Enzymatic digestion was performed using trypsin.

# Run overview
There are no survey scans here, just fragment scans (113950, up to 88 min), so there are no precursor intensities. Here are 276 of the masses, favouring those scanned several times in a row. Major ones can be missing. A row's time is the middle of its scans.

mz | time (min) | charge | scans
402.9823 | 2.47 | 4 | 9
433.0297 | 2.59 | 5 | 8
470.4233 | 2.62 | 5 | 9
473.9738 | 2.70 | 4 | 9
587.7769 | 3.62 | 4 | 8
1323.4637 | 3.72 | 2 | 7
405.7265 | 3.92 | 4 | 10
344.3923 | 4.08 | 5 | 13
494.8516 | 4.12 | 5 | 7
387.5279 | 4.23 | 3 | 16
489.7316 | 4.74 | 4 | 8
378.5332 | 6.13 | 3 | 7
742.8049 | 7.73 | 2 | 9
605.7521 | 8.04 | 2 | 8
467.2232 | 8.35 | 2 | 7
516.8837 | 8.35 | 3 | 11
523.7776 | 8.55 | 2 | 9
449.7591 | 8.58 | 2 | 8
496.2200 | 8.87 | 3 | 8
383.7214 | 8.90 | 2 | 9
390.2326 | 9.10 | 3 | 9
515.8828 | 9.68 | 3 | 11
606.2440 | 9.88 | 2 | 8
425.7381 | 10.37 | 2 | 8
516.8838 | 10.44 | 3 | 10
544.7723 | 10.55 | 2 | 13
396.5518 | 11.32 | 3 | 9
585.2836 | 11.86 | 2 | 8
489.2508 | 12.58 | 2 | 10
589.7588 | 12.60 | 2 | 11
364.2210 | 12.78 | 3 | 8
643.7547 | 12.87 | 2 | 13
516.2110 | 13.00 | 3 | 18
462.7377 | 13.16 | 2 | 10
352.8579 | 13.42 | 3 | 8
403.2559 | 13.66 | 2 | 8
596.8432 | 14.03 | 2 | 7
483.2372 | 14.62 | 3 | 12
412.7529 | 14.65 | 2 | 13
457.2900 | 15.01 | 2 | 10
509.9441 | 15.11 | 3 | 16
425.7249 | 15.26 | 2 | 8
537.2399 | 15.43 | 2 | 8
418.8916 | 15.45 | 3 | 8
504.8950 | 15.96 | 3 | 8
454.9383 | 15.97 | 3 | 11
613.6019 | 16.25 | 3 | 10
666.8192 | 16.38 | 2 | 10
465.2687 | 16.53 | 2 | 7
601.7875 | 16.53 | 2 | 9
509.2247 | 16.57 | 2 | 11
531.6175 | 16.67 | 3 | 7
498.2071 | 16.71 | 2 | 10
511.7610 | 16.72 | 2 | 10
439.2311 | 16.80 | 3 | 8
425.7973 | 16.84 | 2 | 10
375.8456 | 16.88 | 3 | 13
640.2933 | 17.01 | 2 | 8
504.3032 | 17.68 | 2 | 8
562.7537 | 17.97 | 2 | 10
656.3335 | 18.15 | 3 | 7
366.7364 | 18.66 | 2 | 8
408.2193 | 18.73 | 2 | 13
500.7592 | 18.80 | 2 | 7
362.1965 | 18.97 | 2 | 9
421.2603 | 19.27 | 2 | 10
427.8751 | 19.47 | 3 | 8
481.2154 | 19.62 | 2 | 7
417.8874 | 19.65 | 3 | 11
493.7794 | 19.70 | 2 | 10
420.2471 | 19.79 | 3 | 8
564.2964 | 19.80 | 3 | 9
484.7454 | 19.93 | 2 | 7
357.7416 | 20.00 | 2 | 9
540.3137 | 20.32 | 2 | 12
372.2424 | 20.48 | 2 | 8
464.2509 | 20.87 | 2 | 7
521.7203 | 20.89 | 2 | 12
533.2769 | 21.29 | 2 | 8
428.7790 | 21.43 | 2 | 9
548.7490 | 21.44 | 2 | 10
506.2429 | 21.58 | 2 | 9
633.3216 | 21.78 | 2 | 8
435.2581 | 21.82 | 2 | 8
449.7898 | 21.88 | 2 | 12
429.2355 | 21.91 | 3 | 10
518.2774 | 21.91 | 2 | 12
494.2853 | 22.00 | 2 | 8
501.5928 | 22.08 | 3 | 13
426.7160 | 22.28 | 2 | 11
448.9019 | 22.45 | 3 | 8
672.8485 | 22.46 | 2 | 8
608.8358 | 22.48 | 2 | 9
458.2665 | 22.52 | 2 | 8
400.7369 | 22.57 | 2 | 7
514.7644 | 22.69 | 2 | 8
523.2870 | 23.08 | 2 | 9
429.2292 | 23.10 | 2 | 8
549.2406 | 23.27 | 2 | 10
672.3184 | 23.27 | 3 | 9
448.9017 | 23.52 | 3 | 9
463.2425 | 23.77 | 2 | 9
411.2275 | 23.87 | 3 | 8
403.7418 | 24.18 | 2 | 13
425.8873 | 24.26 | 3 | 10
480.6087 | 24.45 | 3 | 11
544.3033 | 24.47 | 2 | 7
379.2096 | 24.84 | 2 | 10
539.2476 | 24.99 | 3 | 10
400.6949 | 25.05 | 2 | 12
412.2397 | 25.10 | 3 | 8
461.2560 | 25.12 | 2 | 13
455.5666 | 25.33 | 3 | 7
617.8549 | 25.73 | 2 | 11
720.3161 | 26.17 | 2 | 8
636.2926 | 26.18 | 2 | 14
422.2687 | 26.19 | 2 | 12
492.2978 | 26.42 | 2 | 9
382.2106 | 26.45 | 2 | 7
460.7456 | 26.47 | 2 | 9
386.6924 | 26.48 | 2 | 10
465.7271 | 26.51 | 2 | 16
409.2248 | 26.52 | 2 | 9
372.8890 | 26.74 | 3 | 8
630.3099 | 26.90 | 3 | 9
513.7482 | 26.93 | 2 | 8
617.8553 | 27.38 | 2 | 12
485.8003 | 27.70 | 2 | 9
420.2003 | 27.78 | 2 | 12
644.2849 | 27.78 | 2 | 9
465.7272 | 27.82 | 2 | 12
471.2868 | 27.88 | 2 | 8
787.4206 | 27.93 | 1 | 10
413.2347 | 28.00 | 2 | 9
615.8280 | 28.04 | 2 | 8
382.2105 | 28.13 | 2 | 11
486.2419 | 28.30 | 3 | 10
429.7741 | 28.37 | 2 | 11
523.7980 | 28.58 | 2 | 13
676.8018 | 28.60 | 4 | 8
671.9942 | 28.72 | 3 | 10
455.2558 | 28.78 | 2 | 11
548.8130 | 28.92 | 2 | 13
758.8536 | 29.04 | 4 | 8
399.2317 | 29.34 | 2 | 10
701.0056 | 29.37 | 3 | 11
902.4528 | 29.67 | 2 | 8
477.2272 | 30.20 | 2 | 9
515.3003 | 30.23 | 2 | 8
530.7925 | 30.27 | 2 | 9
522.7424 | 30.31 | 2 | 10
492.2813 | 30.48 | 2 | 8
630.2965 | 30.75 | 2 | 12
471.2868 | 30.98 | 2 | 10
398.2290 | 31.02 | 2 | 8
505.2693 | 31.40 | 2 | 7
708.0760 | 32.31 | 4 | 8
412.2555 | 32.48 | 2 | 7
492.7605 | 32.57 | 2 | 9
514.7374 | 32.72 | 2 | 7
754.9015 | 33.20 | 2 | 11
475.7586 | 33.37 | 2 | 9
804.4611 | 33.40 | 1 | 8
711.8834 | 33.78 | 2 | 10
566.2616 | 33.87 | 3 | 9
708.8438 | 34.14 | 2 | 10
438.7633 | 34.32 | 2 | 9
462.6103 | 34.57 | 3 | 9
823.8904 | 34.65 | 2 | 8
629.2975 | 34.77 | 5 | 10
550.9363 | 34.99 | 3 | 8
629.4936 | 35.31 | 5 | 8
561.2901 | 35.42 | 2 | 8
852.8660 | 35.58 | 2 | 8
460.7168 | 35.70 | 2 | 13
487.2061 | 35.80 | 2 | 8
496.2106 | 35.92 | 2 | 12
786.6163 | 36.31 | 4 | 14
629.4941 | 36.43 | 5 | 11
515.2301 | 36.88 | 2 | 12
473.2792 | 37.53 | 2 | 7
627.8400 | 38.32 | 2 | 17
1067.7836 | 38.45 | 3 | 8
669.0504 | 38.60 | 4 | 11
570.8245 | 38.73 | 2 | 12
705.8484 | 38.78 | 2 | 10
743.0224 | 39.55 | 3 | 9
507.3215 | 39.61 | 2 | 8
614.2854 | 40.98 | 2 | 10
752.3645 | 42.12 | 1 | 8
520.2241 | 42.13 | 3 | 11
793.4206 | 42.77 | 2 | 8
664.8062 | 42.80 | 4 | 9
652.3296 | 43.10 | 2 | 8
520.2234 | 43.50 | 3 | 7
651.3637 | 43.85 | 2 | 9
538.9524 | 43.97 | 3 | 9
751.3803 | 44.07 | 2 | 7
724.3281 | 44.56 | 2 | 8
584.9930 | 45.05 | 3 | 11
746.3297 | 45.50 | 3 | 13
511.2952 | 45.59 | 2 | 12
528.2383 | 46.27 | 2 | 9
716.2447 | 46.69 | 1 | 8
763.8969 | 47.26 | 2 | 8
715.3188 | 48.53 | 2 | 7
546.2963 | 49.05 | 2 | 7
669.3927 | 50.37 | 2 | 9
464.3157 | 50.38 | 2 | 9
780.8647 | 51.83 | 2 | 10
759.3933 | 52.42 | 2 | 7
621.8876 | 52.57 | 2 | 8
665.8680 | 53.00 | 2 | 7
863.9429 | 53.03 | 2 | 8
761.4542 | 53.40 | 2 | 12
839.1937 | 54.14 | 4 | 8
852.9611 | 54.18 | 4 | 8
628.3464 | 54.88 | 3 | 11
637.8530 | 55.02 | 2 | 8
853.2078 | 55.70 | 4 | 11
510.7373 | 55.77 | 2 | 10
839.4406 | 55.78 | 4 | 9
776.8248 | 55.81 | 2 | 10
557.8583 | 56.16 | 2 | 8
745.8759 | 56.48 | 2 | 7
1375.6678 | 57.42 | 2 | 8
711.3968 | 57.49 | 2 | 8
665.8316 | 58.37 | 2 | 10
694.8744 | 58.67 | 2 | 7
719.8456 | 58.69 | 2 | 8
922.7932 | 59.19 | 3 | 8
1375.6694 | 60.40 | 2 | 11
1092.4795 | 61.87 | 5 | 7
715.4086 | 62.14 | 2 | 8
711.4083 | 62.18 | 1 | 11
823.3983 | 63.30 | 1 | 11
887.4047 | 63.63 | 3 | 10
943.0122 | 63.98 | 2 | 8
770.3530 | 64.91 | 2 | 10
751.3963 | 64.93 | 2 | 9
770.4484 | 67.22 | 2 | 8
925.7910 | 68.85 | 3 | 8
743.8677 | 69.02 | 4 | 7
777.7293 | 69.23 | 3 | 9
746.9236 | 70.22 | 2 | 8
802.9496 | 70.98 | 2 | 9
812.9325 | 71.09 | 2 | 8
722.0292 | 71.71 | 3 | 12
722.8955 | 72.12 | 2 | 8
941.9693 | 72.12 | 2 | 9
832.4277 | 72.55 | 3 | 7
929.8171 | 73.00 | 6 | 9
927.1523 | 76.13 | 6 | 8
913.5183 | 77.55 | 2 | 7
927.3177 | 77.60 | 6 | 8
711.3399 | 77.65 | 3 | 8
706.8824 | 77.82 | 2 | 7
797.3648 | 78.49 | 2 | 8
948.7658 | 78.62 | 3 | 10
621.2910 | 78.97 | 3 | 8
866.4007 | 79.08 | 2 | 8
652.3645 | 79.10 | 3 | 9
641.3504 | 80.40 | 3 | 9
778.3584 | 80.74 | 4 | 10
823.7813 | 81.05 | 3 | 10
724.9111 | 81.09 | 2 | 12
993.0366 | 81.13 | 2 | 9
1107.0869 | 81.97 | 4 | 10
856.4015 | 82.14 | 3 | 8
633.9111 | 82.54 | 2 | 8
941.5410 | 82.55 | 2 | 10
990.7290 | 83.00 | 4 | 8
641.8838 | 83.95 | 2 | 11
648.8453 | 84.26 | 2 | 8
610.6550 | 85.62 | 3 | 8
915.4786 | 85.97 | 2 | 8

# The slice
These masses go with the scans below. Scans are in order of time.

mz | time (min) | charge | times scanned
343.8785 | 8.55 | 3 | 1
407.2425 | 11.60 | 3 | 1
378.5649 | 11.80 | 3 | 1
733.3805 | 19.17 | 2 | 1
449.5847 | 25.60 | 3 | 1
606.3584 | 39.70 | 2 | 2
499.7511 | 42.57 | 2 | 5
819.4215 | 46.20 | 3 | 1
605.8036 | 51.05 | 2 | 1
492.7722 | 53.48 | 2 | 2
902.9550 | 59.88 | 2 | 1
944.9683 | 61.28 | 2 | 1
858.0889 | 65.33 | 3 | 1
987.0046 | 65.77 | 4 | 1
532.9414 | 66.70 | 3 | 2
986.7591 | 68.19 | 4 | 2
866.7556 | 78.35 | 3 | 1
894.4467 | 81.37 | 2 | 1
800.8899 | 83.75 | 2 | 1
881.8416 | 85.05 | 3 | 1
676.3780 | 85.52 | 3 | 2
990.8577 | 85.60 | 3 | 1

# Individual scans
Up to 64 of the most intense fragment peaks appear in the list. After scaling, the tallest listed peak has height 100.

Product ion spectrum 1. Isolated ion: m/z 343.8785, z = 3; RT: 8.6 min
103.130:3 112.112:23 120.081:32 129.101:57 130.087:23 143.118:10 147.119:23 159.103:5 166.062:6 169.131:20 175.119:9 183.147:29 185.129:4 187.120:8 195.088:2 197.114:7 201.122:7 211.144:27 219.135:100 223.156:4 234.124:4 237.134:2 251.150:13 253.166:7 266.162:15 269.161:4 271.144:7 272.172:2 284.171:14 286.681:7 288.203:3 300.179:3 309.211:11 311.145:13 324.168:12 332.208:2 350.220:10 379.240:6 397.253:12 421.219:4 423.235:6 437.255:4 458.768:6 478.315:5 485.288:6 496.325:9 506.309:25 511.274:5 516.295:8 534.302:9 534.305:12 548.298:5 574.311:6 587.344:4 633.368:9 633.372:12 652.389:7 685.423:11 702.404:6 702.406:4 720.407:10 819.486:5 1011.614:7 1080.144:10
Potential peptides:
#1 (+26)-LAVSHVIHK - 80%
#2 something else - 20%
What each peak is: a1 = 112.112, y1-H2O = 129.101, y1-NH3 = 130.087, a2 = 183.147, b2 = 211.144, y2-H2O = 266.162, y2 = 284.171, internal VSH = 324.168, internal HVI = 350.220, b4-H2O = 379.240, y3 = 397.253, internal VSHV = 423.235, y8-NH3++ = 437.255, y4-H2O = 478.315, y4 = 496.325, a5 = 506.309, b5-H2O = 516.295, b5 = 534.305, b6 = 633.372, y6-H2O = 702.404, y6 = 720.407, y7 = 819.486

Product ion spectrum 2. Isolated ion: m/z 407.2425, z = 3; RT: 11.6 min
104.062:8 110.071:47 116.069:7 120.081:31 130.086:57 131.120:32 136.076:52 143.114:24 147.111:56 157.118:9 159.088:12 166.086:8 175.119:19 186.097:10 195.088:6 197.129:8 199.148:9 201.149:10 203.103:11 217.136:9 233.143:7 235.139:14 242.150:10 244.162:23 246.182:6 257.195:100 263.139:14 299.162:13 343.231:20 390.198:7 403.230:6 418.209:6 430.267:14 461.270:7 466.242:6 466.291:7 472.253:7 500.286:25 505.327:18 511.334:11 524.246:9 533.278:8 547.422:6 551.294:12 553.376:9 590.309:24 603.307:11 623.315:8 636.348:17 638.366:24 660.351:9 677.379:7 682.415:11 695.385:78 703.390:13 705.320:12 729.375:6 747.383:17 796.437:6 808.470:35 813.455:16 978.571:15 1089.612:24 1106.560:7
Potential peptides:
#1 LQGLIGHASPVK - 99%
What each peak is: imm H = 110.071, y1-NH3 = 130.086, y1 = 147.111, b2 = 242.150, y2 = 246.182, y3 = 343.231, y4 = 430.267, y6 = 638.366, y7-H2O = 677.379, y7 = 695.385, y8 = 808.470, y10 = 978.571, y11-NH3 = 1089.612

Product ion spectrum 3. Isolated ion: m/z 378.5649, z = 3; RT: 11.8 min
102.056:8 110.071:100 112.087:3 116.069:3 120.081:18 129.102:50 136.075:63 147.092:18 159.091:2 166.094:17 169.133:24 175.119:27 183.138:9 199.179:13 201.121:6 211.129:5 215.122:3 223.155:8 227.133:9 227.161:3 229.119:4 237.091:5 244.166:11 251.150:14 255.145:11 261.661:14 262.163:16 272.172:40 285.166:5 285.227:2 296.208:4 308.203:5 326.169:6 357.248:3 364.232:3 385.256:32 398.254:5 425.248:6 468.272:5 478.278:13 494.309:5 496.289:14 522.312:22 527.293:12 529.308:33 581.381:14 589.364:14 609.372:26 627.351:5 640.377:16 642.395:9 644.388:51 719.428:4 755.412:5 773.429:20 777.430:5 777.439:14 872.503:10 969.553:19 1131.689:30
Potential peptides:
#1 RQLELHLPK - 99%
What each peak is: imm E = 102.056, imm H = 110.071, imm R-NH3 = 112.087, y1-H2O = 129.102, y2 = 244.166, b4-H2O++ = 255.145, b2 = 285.166, y3 = 357.248, internal LHL = 364.232, b3 = 398.254, y4 = 494.309, b4 = 527.293, b5 = 640.377, b6 = 777.439, b7-H2O = 872.503, b8-H2O = 969.553

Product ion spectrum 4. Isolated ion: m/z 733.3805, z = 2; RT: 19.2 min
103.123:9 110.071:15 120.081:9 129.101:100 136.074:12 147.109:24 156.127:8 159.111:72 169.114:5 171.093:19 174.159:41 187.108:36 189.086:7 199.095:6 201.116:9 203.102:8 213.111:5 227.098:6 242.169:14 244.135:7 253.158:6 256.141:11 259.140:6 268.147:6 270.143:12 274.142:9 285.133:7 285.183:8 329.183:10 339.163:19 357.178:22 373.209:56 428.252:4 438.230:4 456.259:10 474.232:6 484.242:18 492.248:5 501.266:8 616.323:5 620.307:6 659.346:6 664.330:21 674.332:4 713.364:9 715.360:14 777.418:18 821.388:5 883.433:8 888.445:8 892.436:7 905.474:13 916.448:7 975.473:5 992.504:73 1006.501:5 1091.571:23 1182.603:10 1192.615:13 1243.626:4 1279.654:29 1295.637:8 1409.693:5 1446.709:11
Potential peptides:
#1 SVSTVSQLYQPEK - 99%
What each peak is: y1-H2O = 129.101, imm Y = 136.074, a2 = 159.111, b2 = 187.108, internal ST = 189.086, b3 = 274.142, internal SQL = 329.183, b4-H2O = 357.178, y3 = 373.209, internal VSQL = 428.252, y4-NH3 = 484.242, internal SQLY = 492.248, y4 = 501.266, y5 = 664.330, y6 = 777.418, y7-NH3 = 888.445, y7 = 905.474, y8-NH3 = 975.473, y8 = 992.504, y9 = 1091.571, y10 = 1192.615, y11 = 1279.654

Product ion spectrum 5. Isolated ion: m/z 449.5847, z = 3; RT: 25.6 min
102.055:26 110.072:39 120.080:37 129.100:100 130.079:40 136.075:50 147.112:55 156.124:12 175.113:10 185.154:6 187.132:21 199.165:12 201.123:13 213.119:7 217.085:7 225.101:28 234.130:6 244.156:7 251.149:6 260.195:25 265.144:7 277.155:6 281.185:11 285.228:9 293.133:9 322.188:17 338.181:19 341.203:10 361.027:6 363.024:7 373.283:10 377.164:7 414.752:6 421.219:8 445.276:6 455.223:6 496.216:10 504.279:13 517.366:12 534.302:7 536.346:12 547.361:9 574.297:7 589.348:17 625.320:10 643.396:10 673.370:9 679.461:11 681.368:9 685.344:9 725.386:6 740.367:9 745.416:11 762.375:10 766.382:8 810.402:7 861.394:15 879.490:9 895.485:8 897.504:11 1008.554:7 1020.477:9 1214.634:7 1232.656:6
Potential peptides:
#1 LSHLTEEYLLK picked at isotope +1 - 99%
What each peak is: imm E = 102.055, imm H = 110.072, imm Y = 136.075, y1 = 147.112, b2 = 201.123, y2 = 260.195, b3 = 338.181, y3 = 373.283, b5-H2O = 534.302, y4 = 536.346, precursor++ = 673.370, b6 = 681.368, b7 = 810.402, y7 = 895.485, y8 = 1008.554, y10-H2O = 1214.634, y10 = 1232.656

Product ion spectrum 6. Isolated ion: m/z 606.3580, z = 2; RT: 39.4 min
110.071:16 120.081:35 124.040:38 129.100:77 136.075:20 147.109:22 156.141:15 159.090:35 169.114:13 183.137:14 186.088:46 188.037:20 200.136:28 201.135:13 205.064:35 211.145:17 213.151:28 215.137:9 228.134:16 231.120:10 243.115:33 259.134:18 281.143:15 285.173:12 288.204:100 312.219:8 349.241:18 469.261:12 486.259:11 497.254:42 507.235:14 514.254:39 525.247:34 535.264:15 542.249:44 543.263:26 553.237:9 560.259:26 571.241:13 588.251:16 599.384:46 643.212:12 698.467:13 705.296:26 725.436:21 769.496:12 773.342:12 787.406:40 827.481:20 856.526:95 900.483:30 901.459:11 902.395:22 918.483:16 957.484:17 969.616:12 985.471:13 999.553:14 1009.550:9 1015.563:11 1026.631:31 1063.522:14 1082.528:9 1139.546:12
Potential peptides:
#1 NAGISAVPITLR - 99%
What each peak is: b2 = 186.088, y2 = 288.204, b6 = 514.254, y5 = 599.384, y6 = 698.467, y7 = 769.496, y8 = 856.526, y9 = 969.616, y10 = 1026.631

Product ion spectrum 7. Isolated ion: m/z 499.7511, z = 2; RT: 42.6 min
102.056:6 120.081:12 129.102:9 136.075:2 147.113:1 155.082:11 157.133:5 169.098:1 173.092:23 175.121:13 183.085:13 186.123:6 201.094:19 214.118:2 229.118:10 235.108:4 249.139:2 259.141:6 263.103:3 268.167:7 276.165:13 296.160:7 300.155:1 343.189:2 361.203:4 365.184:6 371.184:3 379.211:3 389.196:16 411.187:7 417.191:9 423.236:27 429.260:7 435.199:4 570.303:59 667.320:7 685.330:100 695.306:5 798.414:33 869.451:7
Potential peptides:
#1 EAIDFFTR - 99%
What each peak is: a1 = 102.056, imm F = 120.081, a2 = 173.092, y1 = 175.121, internal ID = 229.118, internal DF-CO = 235.108, y2-NH3 = 259.141, internal DF = 263.103, y2 = 276.165, b3-H2O = 296.160, internal AID = 300.155, b4-H2O = 411.187, y3 = 423.236, y4 = 570.303, y5-H2O = 667.320, y5 = 685.330, y6 = 798.414, y7 = 869.451

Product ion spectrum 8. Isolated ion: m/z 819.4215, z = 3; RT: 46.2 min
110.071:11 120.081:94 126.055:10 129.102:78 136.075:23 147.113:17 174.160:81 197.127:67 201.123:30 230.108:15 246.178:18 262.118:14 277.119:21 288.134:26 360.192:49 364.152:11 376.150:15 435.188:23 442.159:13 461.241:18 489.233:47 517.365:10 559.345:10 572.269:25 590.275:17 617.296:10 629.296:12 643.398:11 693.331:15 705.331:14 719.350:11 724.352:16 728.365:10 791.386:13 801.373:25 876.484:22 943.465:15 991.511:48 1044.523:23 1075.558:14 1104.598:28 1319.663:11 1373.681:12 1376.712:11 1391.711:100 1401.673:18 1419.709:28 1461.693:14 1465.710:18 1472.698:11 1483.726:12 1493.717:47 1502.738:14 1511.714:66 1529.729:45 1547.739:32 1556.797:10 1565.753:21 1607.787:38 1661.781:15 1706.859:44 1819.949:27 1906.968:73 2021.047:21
Potential peptides:
#1 ASFEISLVSEPHLTHLSNMDVK picked at isotope +2 - 99%
What each peak is: imm H = 110.071, imm F = 120.081, y1-H2O = 129.102, y1 = 147.113, y2 = 246.178, b3-H2O = 288.134, internal SFE = 364.152, b4 = 435.188, b6-H2O = 617.296, y6 = 693.331, y8 = 943.465, y9 = 1044.523, y12-H2O = 1373.681, y12 = 1391.711, y13-H2O = 1502.738, y14 = 1607.787, y15 = 1706.859, y16 = 1819.949, y17 = 1906.968

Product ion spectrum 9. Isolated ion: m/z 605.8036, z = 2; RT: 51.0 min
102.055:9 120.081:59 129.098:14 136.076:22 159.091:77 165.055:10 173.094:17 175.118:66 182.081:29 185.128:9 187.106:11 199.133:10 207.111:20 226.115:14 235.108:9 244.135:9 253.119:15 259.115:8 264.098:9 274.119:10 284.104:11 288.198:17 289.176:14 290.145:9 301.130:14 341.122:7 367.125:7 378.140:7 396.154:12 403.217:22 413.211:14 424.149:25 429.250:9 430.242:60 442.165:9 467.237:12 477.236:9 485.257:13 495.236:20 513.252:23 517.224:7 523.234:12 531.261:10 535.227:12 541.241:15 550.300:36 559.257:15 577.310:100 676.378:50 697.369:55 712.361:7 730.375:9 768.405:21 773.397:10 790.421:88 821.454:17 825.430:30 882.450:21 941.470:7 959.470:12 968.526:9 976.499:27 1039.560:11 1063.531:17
Potential peptides:
#1 FSWNVFPASR - 99%
What each peak is: imm F = 120.081, imm W = 159.091, y1 = 175.118, a2 = 207.111, b2 = 235.108, internal SW = 274.119, internal WN = 301.130, y4-NH3 = 413.211, y4 = 430.242, b4-H2O = 517.224, b4 = 535.227, y5 = 577.310, y6 = 676.378, y7-NH3 = 773.397, y7 = 790.421, y8-NH3 = 959.470, y8 = 976.499, y9 = 1063.531

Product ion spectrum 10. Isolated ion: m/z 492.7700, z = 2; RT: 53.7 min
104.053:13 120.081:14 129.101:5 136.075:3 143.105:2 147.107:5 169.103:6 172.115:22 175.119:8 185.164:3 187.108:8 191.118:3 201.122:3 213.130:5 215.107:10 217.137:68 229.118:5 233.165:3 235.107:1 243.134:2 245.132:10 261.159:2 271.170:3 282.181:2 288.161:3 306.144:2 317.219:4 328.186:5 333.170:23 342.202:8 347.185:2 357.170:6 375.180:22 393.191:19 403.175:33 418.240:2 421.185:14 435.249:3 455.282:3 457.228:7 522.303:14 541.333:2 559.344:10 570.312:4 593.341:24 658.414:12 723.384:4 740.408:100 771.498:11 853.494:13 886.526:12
Potential peptides:
#1 MIFASFIR - 99%
What each peak is: imm M = 104.053, imm F = 120.081, y1 = 175.119, a2 = 217.137, internal IF-CO = 233.165, internal SF = 235.107, b2 = 245.132, internal IF = 261.159, internal FAS = 306.144, y3-NH3 = 418.240, y4 = 522.303, y5 = 593.341, y6-NH3 = 723.384, y6 = 740.408, y7 = 853.494

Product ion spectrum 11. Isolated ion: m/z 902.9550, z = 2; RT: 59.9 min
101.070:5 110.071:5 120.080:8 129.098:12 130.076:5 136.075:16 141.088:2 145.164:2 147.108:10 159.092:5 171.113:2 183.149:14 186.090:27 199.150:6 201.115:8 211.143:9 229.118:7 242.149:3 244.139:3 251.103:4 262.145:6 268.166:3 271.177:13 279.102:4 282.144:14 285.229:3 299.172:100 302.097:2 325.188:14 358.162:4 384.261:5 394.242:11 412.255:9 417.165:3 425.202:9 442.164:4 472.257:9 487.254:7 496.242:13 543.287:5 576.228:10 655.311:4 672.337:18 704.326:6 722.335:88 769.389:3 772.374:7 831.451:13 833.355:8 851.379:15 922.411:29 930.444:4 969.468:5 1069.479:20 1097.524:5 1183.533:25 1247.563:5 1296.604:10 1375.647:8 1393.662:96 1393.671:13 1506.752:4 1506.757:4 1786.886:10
Potential peptides:
#1 QGLLPLNFAEPEAYDK - 99%
What each peak is: a1 = 101.070, imm F = 120.080, imm Y = 136.075, internal GL = 171.113, internal LP-CO = 183.149, b2 = 186.090, internal LP = 211.143, y2 = 262.145, a3 = 271.177, b3-NH3 = 282.144, b3 = 299.172, internal PLN = 325.188, a4 = 384.261, b4-H2O = 394.242, b4 = 412.255, y3 = 425.202, internal PLNF = 472.257, y4 = 496.242, internal PEAYD = 576.228, internal PLNFAE = 672.337, y6-H2O = 704.326, y6 = 722.335, y7-H2O = 833.355, y7 = 851.379, y8 = 922.411, y9 = 1069.479, y10 = 1183.533, y11 = 1296.604, y12-H2O = 1375.647, y12 = 1393.662, y13 = 1506.752

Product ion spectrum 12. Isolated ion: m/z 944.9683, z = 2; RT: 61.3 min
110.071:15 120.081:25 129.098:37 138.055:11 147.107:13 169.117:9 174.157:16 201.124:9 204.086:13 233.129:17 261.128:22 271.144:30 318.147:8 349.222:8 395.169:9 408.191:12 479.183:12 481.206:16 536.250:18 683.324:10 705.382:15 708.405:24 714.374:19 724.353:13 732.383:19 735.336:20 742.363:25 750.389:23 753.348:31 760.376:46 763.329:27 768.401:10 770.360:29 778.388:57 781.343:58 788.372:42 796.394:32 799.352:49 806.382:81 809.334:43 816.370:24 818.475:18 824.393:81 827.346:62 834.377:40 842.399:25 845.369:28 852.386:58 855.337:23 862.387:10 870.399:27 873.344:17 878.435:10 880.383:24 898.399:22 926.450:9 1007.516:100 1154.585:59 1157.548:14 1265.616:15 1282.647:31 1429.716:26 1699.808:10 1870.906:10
Potential peptides:
#1 GAAPYFQFPSDYGISLR - 90%
What each peak is: imm F = 120.081, y6 = 708.405, y13-NH3++ = 788.372, y9 = 1007.516, y10 = 1154.585, y11-NH3 = 1265.616, y11 = 1282.647, y12 = 1429.716

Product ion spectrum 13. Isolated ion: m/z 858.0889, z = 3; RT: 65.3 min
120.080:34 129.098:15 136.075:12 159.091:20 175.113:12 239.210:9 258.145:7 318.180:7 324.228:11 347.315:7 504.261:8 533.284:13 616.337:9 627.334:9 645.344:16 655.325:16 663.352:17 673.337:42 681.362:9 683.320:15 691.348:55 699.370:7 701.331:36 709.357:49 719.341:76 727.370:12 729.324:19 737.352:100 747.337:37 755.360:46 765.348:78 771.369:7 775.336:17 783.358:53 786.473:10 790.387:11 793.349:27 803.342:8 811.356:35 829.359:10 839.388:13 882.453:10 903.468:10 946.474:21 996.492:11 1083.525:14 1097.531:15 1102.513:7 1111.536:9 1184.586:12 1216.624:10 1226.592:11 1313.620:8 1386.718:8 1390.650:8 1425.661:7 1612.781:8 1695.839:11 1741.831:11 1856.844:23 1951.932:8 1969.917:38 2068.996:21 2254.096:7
Potential peptides:
#1 LGFWVIDEADLETHGVQEPFNR - 99%
What each peak is: imm F = 120.080, imm W = 159.091, b3 = 318.180, b4 = 504.261, y4 = 533.284, y13++ = 771.369, y6 = 790.387, y8 = 946.474, y9 = 1083.525, y10 = 1184.586, y11 = 1313.620, y14 = 1612.781, y15 = 1741.831, y16 = 1856.844, y17-H2O = 1951.932, y17 = 1969.917, y18 = 2068.996

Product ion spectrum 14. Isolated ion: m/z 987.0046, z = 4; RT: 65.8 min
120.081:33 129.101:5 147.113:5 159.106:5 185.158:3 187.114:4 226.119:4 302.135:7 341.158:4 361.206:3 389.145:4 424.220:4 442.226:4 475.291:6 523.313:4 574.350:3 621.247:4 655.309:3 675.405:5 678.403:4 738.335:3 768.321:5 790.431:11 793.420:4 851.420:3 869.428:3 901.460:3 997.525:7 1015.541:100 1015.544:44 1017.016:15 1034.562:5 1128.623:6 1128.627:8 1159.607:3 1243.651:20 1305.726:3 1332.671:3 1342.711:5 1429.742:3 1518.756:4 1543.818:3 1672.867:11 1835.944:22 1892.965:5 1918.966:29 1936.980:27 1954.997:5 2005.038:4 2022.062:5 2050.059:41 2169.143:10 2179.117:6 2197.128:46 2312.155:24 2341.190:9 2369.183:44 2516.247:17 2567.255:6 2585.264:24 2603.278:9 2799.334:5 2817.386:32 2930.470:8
Potential peptides:
#1 LVQTVHDLQGTITHEYTLFN(deam)GFSVDLPQDTVNTLK - 95%
What each peak is: imm F = 120.081, y1-H2O = 129.101, y1 = 147.113, internal PQ = 226.119, internal SVD = 302.135, y4 = 475.291, y5 = 574.350, internal PQDTVN = 655.309, y6 = 675.405, y7 = 790.431, b7 = 793.420, b24+++ = 901.460, y9-H2O = 997.525, y9 = 1015.541, b18-NH3++ = 1017.016, b9 = 1034.562, y10 = 1128.627, y11 = 1243.651, b12 = 1305.726, y12 = 1342.711, y13 = 1429.742, b14 = 1543.818, b15 = 1672.867, b16 = 1835.944, b17-H2O = 1918.966, b17 = 1936.980, a18 = 2022.062, b18 = 2050.059, a19 = 2169.143, b19-H2O = 2179.117, b19 = 2197.128, b20 = 2312.155, a21 = 2341.190, b21 = 2369.183, b22 = 2516.247, b23-H2O = 2585.264, b23 = 2603.278, b25-H2O = 2799.334, b25 = 2817.386, b26 = 2930.470

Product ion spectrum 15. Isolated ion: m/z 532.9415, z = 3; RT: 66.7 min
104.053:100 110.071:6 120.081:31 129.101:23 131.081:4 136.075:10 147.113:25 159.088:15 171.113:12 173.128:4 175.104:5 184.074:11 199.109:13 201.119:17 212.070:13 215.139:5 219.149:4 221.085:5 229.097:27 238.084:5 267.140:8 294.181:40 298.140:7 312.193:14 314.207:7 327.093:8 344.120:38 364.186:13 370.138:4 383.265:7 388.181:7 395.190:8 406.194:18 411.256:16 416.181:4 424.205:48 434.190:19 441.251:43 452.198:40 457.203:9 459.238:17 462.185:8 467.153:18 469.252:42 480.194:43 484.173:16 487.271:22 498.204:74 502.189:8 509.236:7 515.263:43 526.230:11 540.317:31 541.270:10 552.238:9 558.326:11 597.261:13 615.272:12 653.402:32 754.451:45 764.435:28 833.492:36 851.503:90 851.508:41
Potential peptides:
#1 NNDISAMPTLVFFK - 99%
What each peak is: imm M = 104.053, imm F = 120.081, y1-H2O = 129.101, y1 = 147.113, internal PT-CO = 171.113, internal PT = 199.109, b2-NH3 = 212.070, internal TL = 215.139, b2 = 229.097, y2 = 294.181, internal PTL = 312.193, internal TLV = 314.207, b3-NH3 = 327.093, b3 = 344.120, y3 = 441.251, b4 = 457.203, b5-H2O = 526.230, y4 = 540.317, internal PTLVF = 558.326, b6-H2O = 597.261, b6 = 615.272, y5 = 653.402, y6 = 754.451, y7-H2O = 833.492, y7 = 851.503

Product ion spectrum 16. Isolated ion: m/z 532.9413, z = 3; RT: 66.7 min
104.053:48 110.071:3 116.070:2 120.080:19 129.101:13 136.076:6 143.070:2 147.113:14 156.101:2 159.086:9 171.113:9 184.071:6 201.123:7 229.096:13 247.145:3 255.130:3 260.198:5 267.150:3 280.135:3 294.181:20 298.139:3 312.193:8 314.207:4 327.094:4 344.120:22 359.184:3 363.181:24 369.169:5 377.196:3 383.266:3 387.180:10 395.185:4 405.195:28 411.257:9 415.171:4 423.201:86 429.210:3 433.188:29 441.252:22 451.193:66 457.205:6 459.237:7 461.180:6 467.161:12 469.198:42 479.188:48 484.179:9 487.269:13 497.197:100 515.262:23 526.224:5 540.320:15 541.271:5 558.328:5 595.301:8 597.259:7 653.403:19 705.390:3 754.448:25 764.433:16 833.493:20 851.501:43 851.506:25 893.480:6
The same precursor as scan 15 and at about the same time. Recurring here: scan 15's b4, y1, y2, y3, y4, y5, y6 and y7.
Potential peptides:
#1 NNDISAMPTLVFFK - 99%
What each peak is: imm M = 104.053, imm F = 120.080, y1-H2O = 129.101, y1 = 147.113, b2 = 229.096, y2 = 294.181, internal PTL = 312.193, internal TLV = 314.207, b3-NH3 = 327.094, b3 = 344.120, internal PTLV = 411.257, a4 = 429.210, y3 = 441.252, b4 = 457.205, b5-H2O = 526.224, y4 = 540.320, internal PTLVF = 558.328, b6-H2O = 597.259, y5 = 653.403, y6 = 754.448, y7-H2O = 833.493, y7 = 851.501

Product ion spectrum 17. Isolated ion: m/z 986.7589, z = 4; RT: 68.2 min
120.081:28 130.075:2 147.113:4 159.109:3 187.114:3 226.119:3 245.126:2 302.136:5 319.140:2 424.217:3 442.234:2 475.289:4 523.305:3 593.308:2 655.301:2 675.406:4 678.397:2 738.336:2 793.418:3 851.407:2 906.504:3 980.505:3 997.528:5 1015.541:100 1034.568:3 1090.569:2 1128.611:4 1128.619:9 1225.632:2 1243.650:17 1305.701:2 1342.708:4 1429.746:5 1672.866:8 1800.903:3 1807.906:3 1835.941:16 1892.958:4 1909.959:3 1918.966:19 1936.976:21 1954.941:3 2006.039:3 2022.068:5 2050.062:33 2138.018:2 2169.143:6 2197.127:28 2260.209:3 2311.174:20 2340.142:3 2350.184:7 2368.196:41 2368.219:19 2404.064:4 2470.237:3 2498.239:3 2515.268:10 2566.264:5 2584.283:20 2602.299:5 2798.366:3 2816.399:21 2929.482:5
Against scan 14, the neutral mass is about 0.98 Da lighter. The peaks in common include scan 14's y1, y4, y6, y9, y10, y11, y12 and y13. Shifted by that mass: that scan's b20 to 2311.174, b21 to 2368.196, b22 to 2515.268, b23 to 2602.299, b25 to 2816.399.
Potential peptides:
#1 LVQTVHDLQGTITHEYTLFNGFSVDLPQDTVNTLK - 99%
What each peak is: imm F = 120.081, y1 = 147.113, internal PQ = 226.119, internal SVD = 302.136, internal FNG = 319.140, y4 = 475.289, internal PQDTVN = 655.301, y6 = 675.406, b6 = 678.397, b7 = 793.418, b8 = 906.504, y9-H2O = 997.528, y9 = 1015.541, b9 = 1034.568, b19-NH3++ = 1090.569, y10 = 1128.619, y11-H2O = 1225.632, y11 = 1243.650, b12 = 1305.701, y12 = 1342.708, y13 = 1429.746, b15 = 1672.866, b16 = 1835.941, b17-H2O = 1918.966, b17 = 1936.976, a18 = 2022.068, b18 = 2050.062, a19 = 2169.143, b19 = 2197.127, b20 = 2311.174, b21-H2O = 2350.184, b21 = 2368.196, b22-NH3 = 2498.239, b22 = 2515.268, b23-H2O = 2584.283, b23 = 2602.299, b25-H2O = 2798.366, b25 = 2816.399, b26 = 2929.482

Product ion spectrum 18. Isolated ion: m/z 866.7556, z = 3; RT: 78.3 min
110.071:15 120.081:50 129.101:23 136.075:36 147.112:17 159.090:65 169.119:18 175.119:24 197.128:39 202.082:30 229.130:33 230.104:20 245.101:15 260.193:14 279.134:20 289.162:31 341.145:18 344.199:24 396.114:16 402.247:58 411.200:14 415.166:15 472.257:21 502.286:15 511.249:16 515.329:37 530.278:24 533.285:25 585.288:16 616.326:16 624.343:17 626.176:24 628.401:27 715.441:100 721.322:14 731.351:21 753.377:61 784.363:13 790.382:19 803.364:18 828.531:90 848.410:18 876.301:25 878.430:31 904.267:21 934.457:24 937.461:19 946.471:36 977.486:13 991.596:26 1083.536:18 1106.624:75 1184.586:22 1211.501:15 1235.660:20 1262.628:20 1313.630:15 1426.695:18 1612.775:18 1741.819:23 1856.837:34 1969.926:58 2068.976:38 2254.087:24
Against scan 13, this peptide measures about 26.00 Da heavier. Recurring here: scan 13's y9, y10, y11, y14, y15, y16, y17 and y18.
Potential peptides:
#1 (+26)-LGFWVIDEADLETHGVQEPFNR - 80%
#2 something else - 20%
What each peak is: imm H = 110.071, imm F = 120.081, imm W = 159.090, y1 = 175.119, b2 = 197.128, y2 = 289.162, b3 = 344.199, a4 = 502.286, b4 = 530.278, y4 = 533.285, y6 = 790.382, y8 = 946.471, y9 = 1083.536, y10 = 1184.586, y11 = 1313.630, y12 = 1426.695, y14 = 1612.775, y15 = 1741.819, y16 = 1856.837, y17 = 1969.926, y18 = 2068.976

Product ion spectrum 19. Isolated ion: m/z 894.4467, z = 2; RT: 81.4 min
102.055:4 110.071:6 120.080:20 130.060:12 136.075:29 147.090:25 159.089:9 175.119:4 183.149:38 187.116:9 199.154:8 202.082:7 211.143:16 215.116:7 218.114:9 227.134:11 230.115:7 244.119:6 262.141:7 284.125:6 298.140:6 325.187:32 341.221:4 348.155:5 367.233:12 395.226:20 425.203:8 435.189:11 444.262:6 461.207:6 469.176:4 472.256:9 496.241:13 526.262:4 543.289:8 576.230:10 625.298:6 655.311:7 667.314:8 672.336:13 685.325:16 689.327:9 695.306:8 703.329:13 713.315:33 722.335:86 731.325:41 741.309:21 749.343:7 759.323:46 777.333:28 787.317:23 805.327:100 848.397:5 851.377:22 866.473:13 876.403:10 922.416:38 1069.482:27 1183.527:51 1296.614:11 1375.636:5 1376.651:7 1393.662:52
Relative to scan 11, the neutral mass is about 17.02 Da lighter. Shared peaks include that scan's y4, y6, y7, y8, y9, y10, y11 and y12.
Potential peptides:
#1 (pyro)-QGLLPLNFAEPEAYDK - 99%
What each peak is: imm E = 102.055, imm F = 120.080, imm Y = 136.075, y2 = 262.141, internal AEP = 298.140, internal PLN = 325.187, internal FAE = 348.155, a4 = 367.233, b4 = 395.226, y3 = 425.203, internal PLNF = 472.256, y4 = 496.241, internal PLNFA = 543.289, internal PEAYD = 576.230, internal PLNFAE = 672.336, y6 = 722.335, y7 = 851.377, b8 = 866.473, y8 = 922.416, y9 = 1069.482, y10 = 1183.527, y11 = 1296.614, y12 = 1393.662

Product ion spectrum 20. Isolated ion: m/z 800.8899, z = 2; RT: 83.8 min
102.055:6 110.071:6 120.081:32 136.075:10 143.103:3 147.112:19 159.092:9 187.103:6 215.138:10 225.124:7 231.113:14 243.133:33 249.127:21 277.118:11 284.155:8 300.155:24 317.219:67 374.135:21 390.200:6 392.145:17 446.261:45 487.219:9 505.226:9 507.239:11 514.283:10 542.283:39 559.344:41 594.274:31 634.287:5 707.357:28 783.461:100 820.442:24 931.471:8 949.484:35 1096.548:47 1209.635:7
Potential peptides:
#1 EFDLFEILSTGSDK - 99%
What each peak is: a1 = 102.055, imm F = 120.081, y1 = 147.112, internal EI-CO = 215.138, internal EI-H2O = 225.124, internal EI = 243.133, a2 = 249.127, b2 = 277.118, b3-H2O = 374.135, internal LFE = 390.200, b3 = 392.145, b4-H2O = 487.219, b4 = 505.226, y5 = 507.239, y6 = 594.274, b5-H2O = 634.287, y7 = 707.357, y8 = 820.442, y9-H2O = 931.471, y9 = 949.484, y10 = 1096.548, y11 = 1209.635

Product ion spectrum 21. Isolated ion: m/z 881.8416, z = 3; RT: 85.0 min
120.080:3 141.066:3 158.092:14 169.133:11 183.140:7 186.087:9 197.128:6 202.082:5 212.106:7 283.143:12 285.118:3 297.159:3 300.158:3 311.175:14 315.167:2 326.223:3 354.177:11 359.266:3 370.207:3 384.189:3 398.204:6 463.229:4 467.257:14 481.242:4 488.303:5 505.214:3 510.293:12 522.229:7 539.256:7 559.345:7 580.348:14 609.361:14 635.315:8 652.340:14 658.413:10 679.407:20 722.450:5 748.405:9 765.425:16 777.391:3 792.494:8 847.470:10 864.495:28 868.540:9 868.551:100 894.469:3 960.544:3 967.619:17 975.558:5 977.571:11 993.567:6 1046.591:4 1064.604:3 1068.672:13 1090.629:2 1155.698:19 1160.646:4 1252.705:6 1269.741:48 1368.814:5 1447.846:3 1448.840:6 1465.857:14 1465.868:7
Potential peptides:
#1 NAPNAAILVISNPVNSTVPIVAEVLK - 98%
What each peak is: a2 = 158.092, internal PV-CO = 169.133, b2 = 186.087, internal PV = 197.128, internal SN = 202.082, b3 = 283.143, internal VAE = 300.158, internal ISN = 315.167, internal APNA = 354.177, y3 = 359.266, internal NAAI = 370.207, internal SNPV = 398.204, y4 = 488.303, internal PIVAE = 510.293, b6-NH3 = 522.229, b6 = 539.256, y5 = 559.345, internal PNAAIL = 580.348, internal PIVAEV = 609.361, b7-NH3 = 635.315, b7 = 652.340, y6 = 658.413, b8-NH3 = 748.405, b8 = 765.425, b9-NH3 = 847.470, b9 = 864.495, y8 = 868.551, b10-NH3 = 960.544, y9 = 967.619, b10 = 977.571, b11-H2O = 1046.591, b11 = 1064.604, y10 = 1068.672, y11 = 1155.698, b12-H2O = 1160.646, y12-NH3 = 1252.705, y12 = 1269.741, y13 = 1368.814, y14-H2O = 1447.846, y14-NH3 = 1448.840, y14 = 1465.857

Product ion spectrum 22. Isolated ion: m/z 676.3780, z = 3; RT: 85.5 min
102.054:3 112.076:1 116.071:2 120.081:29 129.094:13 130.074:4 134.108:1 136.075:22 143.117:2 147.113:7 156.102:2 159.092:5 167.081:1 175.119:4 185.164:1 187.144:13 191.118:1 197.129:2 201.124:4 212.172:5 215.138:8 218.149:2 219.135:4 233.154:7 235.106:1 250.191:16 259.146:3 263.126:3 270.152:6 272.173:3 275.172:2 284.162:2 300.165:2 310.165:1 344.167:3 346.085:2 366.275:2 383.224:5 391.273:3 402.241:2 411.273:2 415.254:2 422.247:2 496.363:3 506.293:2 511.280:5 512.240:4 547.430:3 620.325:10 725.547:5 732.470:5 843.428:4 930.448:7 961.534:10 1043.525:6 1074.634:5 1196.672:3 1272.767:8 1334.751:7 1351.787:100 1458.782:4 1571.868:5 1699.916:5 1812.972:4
Potential peptides:
#1 TLITSLLELLSHGETFPR - 55%
#2 something else - 45%
What each peak is: imm E = 102.054, imm F = 120.081, y1 = 175.119, a2 = 187.144, b2-H2O = 197.129, b2 = 215.138, y2 = 272.173, y8 = 930.448, y9 = 1043.525, y15 = 1699.916, y16 = 1812.972

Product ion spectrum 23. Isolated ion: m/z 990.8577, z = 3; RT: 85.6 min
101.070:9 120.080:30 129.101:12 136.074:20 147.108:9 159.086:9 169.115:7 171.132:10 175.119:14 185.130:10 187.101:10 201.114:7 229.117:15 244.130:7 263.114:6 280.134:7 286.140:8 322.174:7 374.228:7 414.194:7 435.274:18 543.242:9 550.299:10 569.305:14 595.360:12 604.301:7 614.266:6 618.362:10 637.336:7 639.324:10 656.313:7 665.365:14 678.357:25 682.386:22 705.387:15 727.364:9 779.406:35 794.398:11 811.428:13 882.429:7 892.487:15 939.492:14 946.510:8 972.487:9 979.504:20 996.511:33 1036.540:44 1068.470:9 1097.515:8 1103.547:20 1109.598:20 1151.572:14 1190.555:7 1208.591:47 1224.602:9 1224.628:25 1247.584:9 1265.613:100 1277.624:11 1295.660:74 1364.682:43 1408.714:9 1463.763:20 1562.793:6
Potential peptides:
#1 QAAANLIEQGIDALVVVGGDGSLTGADLFR - 98%
What each peak is: a1 = 101.070, imm F = 120.080, y1 = 175.119, internal AL = 185.130, internal ID = 229.117, internal GID = 286.140, y3 = 435.274, y4 = 550.299, b6 = 569.305, b7-NH3 = 665.365, y6 = 678.357, b7 = 682.386, y7 = 779.406, b8-NH3 = 794.398, b8 = 811.428, y8 = 892.487, b9 = 939.492, b10 = 996.511, y10 = 1036.540, b11 = 1109.598, y11 = 1151.572, y12 = 1208.591, b12 = 1224.628, y13 = 1265.613, b13 = 1295.660, y14 = 1364.682, y15 = 1463.763

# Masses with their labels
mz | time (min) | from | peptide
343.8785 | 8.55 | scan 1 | (+26)-LAVSHVIHK (uncertain)
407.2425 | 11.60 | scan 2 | LQGLIGHASPVK
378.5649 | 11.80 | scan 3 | RQLELHLPK
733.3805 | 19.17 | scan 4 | SVSTVSQLYQPEK
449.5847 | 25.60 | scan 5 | LSHLTEEYLLK picked at isotope +1
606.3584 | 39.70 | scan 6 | NAGISAVPITLR
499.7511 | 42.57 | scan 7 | EAIDFFTR
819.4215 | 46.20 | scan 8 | ASFEISLVSEPHLTHLSNMDVK picked at isotope +2
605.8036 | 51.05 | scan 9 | FSWNVFPASR
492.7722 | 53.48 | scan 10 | MIFASFIR
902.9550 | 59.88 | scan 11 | QGLLPLNFAEPEAYDK
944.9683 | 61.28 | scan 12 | GAAPYFQFPSDYGISLR
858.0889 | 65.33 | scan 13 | LGFWVIDEADLETHGVQEPFNR
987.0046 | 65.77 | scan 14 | LVQTVHDLQGTITHEYTLFN(deam)GFSVDLPQDTVNTLK
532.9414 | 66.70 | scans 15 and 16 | NNDISAMPTLVFFK
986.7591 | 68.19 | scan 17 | LVQTVHDLQGTITHEYTLFNGFSVDLPQDTVNTLK
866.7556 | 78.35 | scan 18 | (+26)-LGFWVIDEADLETHGVQEPFNR (uncertain)
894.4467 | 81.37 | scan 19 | (pyro)-QGLLPLNFAEPEAYDK
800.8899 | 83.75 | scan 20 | EFDLFEILSTGSDK
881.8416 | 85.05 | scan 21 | NAPNAAILVISNPVNSTVPIVAEVLK
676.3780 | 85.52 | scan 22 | TLITSLLELLSHGETFPR (uncertain)
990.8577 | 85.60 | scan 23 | QAAANLIEQGIDALVVVGGDGSLTGADLFR